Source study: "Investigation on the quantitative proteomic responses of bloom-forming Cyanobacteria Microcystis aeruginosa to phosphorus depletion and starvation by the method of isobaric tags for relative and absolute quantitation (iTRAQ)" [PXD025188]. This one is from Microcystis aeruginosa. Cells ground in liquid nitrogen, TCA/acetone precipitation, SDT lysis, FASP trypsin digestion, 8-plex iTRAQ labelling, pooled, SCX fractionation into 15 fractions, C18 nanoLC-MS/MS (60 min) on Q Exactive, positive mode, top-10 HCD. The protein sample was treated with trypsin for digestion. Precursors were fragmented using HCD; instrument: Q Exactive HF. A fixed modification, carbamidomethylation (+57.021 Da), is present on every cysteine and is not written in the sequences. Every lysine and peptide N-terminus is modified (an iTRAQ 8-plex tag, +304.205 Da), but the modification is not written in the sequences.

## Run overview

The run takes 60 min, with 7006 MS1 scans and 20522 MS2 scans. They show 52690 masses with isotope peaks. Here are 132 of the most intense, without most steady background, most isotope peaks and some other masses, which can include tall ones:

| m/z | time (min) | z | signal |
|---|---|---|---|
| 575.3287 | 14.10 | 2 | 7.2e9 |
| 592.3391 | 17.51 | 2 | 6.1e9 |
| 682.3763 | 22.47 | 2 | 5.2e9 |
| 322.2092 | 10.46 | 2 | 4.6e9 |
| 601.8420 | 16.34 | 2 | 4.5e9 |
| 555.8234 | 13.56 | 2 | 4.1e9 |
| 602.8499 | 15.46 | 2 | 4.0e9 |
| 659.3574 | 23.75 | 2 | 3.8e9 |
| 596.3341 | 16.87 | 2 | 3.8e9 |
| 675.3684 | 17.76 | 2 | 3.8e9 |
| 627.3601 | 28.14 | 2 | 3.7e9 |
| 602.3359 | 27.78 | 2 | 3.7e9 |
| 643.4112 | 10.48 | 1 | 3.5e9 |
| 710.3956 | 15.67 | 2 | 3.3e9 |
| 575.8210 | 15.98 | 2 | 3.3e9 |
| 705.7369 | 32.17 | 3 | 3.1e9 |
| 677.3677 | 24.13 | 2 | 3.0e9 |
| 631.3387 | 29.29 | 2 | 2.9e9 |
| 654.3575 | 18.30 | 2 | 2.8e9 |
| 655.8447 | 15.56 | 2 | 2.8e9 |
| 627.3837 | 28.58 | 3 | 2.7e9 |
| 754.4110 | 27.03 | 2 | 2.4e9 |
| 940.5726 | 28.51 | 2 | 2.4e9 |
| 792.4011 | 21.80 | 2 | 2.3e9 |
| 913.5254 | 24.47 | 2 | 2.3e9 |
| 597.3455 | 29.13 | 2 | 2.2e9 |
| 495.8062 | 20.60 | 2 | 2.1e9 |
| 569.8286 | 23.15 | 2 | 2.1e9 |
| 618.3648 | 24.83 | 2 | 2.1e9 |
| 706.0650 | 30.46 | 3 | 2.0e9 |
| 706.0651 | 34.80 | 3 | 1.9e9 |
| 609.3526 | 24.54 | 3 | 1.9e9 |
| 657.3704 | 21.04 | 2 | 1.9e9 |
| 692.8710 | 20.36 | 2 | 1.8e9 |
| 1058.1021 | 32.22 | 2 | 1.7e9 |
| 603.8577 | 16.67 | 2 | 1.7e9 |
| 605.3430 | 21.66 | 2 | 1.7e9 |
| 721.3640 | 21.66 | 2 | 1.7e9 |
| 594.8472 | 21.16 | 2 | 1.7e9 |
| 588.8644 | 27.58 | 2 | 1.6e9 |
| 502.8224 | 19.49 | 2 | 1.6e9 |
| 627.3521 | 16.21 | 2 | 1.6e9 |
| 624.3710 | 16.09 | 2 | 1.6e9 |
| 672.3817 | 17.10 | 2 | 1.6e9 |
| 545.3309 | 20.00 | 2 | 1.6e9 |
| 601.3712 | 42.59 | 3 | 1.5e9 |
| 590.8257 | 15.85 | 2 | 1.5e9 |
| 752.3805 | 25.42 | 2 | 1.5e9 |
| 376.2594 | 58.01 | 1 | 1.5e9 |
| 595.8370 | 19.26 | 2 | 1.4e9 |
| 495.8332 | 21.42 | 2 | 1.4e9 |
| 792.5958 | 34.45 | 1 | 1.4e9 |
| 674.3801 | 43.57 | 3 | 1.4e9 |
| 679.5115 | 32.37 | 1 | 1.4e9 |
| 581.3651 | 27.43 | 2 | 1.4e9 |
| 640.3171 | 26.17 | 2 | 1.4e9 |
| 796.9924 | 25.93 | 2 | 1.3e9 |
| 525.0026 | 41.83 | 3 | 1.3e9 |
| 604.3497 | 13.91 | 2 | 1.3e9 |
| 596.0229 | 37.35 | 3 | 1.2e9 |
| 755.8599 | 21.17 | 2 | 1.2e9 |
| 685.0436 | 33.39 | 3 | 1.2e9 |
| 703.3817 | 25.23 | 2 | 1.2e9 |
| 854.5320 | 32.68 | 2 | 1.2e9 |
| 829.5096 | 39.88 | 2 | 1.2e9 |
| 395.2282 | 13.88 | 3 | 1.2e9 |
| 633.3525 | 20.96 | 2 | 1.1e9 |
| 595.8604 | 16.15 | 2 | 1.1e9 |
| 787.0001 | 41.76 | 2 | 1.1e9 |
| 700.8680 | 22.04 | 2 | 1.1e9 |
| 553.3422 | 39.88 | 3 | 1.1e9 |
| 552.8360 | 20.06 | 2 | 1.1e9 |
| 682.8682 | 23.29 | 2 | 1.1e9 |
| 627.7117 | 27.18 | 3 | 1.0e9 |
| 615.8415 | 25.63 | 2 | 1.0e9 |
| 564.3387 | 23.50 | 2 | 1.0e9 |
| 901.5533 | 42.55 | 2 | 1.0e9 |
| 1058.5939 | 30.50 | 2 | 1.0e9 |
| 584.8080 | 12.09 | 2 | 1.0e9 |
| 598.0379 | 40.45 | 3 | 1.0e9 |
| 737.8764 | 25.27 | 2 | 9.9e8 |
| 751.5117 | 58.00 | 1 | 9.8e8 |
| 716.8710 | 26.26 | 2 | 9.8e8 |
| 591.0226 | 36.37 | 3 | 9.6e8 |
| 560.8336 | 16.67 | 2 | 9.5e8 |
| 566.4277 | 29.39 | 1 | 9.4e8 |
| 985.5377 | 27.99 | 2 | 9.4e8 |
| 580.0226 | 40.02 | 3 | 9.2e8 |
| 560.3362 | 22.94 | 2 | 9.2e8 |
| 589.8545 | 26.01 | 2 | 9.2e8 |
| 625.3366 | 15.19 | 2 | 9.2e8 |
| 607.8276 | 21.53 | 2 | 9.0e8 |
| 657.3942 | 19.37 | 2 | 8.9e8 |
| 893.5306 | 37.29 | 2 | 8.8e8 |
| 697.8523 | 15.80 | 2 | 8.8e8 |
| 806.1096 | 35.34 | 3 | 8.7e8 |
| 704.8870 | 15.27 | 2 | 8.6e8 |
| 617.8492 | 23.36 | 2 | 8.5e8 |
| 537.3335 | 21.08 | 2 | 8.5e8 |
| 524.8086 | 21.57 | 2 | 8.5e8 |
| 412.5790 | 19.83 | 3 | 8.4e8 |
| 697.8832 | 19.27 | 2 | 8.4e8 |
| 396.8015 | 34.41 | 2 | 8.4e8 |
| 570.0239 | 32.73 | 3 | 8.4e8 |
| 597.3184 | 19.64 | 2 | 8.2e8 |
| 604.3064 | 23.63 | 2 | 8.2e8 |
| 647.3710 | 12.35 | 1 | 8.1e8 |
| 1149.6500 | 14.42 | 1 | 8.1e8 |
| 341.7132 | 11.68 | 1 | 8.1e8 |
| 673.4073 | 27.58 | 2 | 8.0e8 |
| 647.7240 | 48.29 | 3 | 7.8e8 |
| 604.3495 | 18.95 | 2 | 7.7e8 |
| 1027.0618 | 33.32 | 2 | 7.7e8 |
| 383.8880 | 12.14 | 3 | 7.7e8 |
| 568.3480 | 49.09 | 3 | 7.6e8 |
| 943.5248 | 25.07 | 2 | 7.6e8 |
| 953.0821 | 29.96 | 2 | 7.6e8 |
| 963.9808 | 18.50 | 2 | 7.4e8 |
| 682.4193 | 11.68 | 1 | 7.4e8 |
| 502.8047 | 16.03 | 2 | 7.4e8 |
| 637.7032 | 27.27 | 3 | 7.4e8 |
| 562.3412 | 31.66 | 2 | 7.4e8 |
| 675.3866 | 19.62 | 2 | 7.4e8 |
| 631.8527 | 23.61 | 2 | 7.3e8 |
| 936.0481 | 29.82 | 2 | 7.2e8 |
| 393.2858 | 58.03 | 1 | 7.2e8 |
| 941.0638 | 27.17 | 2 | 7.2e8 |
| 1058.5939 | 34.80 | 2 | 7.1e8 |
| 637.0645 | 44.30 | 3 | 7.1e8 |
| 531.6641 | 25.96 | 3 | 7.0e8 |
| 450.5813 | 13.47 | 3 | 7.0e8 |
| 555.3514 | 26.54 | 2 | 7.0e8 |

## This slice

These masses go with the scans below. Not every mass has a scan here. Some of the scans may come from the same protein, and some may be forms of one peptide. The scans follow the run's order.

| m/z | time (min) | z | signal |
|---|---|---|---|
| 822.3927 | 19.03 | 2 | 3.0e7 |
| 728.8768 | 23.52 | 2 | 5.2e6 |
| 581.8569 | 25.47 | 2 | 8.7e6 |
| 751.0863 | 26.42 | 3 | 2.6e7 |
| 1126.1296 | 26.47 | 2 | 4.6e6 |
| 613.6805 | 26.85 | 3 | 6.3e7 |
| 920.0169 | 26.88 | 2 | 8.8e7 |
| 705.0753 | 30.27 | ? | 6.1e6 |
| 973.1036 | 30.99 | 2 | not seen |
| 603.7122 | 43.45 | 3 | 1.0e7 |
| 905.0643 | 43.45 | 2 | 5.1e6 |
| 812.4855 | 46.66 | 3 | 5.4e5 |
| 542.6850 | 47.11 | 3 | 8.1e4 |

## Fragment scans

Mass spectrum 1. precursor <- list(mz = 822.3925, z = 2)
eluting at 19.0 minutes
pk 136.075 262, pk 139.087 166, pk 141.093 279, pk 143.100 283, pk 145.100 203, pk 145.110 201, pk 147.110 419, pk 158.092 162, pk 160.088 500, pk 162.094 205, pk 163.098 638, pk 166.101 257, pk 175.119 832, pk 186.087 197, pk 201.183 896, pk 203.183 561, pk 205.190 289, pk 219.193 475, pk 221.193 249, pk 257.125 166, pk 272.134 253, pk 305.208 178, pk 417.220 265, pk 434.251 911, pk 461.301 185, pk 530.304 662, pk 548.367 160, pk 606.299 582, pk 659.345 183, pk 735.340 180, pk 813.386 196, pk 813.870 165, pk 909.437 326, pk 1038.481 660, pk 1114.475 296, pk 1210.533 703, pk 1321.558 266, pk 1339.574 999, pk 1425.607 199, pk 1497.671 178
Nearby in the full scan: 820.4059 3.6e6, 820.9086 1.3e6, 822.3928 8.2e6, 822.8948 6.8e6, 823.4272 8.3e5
Peptide call: EGDESYELGANR [firm]
Ions assigned:
136.075: imm. Y
158.092: y1-NH3
175.119: y1
186.087: int. AN
272.134: y2-NH3
417.220: y4
434.251: b1
530.304: y5
606.299: b3
659.345: y6
735.340: b4
813.386: precursor-H2O^2
813.870: precursor-NH3^2
909.437: y8
1038.481: y9
1114.475: b7
1210.533: y11

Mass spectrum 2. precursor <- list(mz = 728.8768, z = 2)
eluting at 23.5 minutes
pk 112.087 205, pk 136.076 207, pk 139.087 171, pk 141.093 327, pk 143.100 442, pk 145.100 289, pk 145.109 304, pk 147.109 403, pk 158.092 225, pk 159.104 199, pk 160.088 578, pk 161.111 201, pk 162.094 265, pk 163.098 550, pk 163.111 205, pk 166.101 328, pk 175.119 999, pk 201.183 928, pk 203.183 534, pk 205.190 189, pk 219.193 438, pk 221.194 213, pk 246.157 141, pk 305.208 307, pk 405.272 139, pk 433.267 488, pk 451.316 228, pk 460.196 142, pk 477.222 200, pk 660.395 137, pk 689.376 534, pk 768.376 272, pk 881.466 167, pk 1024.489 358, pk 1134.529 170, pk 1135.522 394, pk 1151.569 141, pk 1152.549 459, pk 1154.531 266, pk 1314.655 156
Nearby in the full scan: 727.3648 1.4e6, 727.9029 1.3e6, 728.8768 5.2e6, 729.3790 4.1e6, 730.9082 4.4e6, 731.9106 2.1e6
Peptide call: QGYDLVMGNR [firm]
Ions assigned:
112.087: imm. R-NH3
136.076: imm. Y
158.092: y1-NH3
175.119: y1
405.272: a1
433.267: b1
460.196: y4-NH3
477.222: y4
689.376: y6
768.376: b4
881.466: b5
1024.489: y9
1151.569: b8-NH3

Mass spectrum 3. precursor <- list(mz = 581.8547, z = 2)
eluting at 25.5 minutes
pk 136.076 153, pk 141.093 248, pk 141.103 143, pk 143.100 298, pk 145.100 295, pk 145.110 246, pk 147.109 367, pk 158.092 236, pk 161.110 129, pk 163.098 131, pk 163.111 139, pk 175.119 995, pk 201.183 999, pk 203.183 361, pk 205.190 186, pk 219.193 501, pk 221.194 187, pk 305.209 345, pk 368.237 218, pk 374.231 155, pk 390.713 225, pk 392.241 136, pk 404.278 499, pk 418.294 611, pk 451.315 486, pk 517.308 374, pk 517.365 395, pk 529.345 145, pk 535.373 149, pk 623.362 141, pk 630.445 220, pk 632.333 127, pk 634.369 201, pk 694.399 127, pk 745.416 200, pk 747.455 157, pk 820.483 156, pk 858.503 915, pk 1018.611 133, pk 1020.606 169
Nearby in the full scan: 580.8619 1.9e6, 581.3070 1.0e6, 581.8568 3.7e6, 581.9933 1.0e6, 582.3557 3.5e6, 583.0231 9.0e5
Peptide call: LIDTAGIR [firm]
Ions assigned:
158.092: y1-NH3
175.119: y1
305.209: cleaved tag
418.294: b1
517.308: y5
632.333: y6
745.416: y7
747.455: b4

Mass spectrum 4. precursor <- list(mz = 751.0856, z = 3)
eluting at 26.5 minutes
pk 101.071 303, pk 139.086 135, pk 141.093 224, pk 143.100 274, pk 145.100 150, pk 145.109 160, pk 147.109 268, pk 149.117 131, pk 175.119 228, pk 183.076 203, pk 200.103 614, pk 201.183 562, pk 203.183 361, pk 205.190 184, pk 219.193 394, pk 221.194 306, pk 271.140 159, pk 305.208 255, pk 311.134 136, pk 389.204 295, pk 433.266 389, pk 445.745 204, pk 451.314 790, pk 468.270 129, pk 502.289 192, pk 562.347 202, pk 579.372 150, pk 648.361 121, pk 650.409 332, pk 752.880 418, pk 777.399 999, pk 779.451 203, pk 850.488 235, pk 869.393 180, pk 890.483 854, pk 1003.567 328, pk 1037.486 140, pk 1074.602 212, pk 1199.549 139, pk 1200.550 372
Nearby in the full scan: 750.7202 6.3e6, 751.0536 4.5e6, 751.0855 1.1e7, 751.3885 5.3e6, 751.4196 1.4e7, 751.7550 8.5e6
Peptide call: QSQEIIAQAQAEAQK [firm]
Ions assigned:
101.071: imm. Q
200.103: int. AQ
271.140: int. AQA
305.208: cleaved tag
433.266: b1
451.314: y1
502.289: b2-H2O
562.347: y2-NH3
579.372: y2
648.361: b3
650.409: y3
777.399: b4
779.451: y4
850.488: y5
890.483: b5
1003.567: b6
1074.602: b7

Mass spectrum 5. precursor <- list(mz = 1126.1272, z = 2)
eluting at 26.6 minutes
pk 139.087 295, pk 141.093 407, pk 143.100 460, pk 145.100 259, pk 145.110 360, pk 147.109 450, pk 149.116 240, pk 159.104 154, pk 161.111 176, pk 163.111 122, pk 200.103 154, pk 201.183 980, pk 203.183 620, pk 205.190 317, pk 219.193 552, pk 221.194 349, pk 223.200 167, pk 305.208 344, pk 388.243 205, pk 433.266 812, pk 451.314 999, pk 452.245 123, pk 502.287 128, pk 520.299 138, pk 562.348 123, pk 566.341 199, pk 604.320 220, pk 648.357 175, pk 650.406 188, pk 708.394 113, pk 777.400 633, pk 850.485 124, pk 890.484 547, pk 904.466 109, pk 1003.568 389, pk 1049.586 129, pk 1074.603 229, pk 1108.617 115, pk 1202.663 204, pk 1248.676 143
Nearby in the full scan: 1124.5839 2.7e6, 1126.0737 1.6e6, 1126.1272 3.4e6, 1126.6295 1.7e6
Same neutral mass as scan 4, in a different charge state and at about the same time. The peaks in common include scan 4's b3, b4, b5, b6, b7, y1, y3 and y5.
Peptide call: QSQEIIAQAQAEAQK [firm]
Ions assigned:
305.208: cleaved tag
433.266: b1
451.314: y1
502.287: b2-H2O
520.299: b2
562.348: y2-NH3
648.357: b3
650.406: y3
777.400: b4
850.485: y5
890.484: b5
1003.568: b6
1049.586: y7
1074.603: b7
1202.663: b8
1248.676: y9

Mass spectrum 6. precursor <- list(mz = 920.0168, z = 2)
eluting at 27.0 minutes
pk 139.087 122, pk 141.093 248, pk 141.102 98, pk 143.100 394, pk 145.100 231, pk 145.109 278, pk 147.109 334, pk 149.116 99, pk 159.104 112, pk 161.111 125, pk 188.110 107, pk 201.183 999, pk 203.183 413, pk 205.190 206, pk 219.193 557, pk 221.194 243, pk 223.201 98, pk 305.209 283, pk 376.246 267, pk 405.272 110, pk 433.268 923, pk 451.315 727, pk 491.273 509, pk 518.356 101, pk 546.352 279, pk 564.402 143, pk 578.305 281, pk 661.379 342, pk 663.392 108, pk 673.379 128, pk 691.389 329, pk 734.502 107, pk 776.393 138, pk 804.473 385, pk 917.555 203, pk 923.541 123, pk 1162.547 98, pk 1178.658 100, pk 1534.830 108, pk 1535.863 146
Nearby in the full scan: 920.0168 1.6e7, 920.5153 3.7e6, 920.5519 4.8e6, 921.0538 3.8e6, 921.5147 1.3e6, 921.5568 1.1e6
Peptide call: QLN(+0.98)DEAEGLLK [firm]
Ions assigned:
305.209: cleaved tag
405.272: a1
433.268: b1
451.315: y1
518.356: a2
546.352: b2
564.402: y2
661.379: b3
734.502: y4
917.555: y6-NH3
1162.547: b8
1178.658: y8

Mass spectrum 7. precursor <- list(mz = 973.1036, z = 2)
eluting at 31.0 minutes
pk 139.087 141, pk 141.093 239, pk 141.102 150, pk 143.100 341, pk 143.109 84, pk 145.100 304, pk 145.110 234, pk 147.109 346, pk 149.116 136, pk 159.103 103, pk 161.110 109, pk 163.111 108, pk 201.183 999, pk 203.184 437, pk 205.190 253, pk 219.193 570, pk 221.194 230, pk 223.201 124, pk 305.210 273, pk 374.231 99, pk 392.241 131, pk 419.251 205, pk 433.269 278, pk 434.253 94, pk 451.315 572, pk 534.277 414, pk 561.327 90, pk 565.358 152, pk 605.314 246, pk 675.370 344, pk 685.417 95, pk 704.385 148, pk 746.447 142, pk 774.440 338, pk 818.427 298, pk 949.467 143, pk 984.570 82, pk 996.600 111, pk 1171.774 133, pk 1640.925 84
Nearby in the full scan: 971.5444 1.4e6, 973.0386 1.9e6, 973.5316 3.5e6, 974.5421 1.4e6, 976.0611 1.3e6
Peptide call: QQNVPILLAVNK [firm]
Ions assigned:
305.210: cleaved tag
433.269: b1
451.315: y1
561.327: b2
565.358: y2
675.370: b3
746.447: a4
774.440: b4
984.570: b6
1171.774: y8

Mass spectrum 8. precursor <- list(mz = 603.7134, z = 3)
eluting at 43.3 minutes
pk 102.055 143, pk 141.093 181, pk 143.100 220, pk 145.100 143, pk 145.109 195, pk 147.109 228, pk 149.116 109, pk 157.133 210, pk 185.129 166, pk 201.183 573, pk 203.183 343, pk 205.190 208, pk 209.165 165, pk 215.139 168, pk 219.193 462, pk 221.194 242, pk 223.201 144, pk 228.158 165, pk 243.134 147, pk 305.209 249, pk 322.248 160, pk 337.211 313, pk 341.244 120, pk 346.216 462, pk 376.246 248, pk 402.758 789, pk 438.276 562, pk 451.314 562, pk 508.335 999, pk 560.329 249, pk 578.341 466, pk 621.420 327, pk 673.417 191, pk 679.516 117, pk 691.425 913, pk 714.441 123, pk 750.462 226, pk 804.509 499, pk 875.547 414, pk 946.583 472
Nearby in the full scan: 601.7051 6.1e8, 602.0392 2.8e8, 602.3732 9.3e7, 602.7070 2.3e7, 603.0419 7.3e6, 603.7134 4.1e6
Peptide call: ATTILAAIELGK [firm]
Ions assigned:
102.055: imm. E
157.133: int. LA-CO
185.129: int. LA
215.139: int. TI
243.134: int. IE
305.209: cleaved tag
376.246: b1
451.314: y1
508.335: y2
560.329: b3-H2O
578.341: b3
621.420: y3
673.417: b4-H2O
691.425: b4
750.462: y4
804.509: b5
875.547: b6
946.583: b7

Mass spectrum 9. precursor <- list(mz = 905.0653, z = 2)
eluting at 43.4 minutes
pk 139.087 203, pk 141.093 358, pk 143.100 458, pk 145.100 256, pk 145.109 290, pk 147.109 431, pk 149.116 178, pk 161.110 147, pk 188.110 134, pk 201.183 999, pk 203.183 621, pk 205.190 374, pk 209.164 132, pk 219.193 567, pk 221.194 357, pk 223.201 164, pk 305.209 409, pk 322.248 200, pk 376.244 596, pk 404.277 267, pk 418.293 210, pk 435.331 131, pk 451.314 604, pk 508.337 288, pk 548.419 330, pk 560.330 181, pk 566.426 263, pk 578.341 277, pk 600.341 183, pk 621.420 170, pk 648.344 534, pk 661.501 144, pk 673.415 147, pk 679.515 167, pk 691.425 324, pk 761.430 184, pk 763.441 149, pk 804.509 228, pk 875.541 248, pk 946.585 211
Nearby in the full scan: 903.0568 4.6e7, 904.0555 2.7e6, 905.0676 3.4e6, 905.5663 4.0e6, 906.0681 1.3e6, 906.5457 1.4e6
The same neutral mass as scan 8, in a different charge state and at about the same time. Recurring here: scan 8's b3, b4, b5, b6, b7, y1, y2 and y3.
Peptide call: ATTILAAIELGK [firm]
Ions assigned:
305.209: cleaved tag
376.244: b1
451.314: y1
508.337: y2
560.330: b3-H2O
578.341: b3
621.420: y3
673.415: b4-H2O
691.425: b4
804.509: b5
875.541: b6
946.585: b7

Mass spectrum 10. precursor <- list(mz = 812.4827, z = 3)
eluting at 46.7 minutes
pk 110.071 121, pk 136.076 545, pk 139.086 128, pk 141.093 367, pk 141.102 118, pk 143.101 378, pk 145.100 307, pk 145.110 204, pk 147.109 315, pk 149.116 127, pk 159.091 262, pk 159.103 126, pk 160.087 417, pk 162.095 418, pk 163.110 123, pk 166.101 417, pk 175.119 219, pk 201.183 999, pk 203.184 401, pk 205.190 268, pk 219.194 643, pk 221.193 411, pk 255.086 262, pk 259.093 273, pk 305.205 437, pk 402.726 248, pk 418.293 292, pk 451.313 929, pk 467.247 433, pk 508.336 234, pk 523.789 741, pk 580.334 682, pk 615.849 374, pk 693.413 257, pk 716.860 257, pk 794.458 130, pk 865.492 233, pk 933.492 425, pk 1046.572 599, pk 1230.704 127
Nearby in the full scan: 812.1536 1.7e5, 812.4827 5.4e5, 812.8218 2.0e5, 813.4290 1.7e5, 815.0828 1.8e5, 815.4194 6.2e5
Peptide call: NLSNAELLAILLATGQGK with an M+1 precursor [good]
Ions assigned:
451.313: y1
508.336: y2
693.413: y4
794.458: y5
865.492: y6
933.492: b6
1046.572: b7
1230.704: b9

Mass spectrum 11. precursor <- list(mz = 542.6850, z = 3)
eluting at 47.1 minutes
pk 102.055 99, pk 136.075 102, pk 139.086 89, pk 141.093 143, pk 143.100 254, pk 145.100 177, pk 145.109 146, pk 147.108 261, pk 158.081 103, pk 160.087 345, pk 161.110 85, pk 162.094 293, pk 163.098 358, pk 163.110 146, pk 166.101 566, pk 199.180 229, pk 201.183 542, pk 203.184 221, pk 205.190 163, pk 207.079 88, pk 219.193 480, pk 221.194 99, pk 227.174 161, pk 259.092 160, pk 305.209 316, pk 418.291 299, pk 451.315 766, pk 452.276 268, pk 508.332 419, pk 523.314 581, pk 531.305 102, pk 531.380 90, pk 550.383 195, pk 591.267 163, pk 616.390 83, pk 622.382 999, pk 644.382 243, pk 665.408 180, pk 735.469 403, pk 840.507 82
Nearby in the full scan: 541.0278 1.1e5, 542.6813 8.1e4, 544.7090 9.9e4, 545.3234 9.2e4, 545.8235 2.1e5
Peptide call: FAVILLDVK [firm]
Ions assigned:
305.209: cleaved tag
451.315: y1
452.276: b1
523.314: b2
550.383: y2
622.382: b3
665.408: y3
735.469: b4

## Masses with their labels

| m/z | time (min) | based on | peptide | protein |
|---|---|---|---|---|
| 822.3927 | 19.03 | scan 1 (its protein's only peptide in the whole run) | EGDESYELGANR | Putative restriction endonuclease domain-containing protein (B0JPX0) (rests on one peptide) |
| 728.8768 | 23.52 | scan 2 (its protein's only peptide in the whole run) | QGYDLVMGNR | Probable glycosyl transferase (B0JJ61) (rests on one peptide) |
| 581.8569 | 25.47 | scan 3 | LIDTAGIR | der |
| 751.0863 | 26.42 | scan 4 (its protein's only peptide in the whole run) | QSQEIIAQAQAEAQK | atpF2 (rests on one peptide) |
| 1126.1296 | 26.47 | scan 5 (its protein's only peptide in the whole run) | QSQEIIAQAQAEAQK | atpF2 (rests on one peptide) |
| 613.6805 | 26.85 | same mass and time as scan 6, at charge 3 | QLN(+0.98)DEAEGLLK | atpA |
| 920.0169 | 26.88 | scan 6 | QLN(+0.98)DEAEGLLK | atpA |
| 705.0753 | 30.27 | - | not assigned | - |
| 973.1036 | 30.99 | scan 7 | QQNVPILLAVNK | der |
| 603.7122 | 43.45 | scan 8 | ATTILAAIELGK | MAE_44350 |
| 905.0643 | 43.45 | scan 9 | ATTILAAIELGK | MAE_44350 |
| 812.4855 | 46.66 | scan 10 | NLSNAELLAILLATGQGK with an M+1 precursor | MAE_44350 |
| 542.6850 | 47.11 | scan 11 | FAVILLDVK | MAE_44350 |

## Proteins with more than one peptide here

- Scans 3 and 7: 2 peptides of GTPase Der (der, B0JFL6). These scans cover residues 110-121 and 228-235 of its 452 residues.
- Scans 8, 9, 10 and 11: 3 peptides of UPF0758 protein MAE_44350 (MAE_44350, B0JTF4). These scans cover residues 27-44, 90-101 and 136-144 of its 243 residues.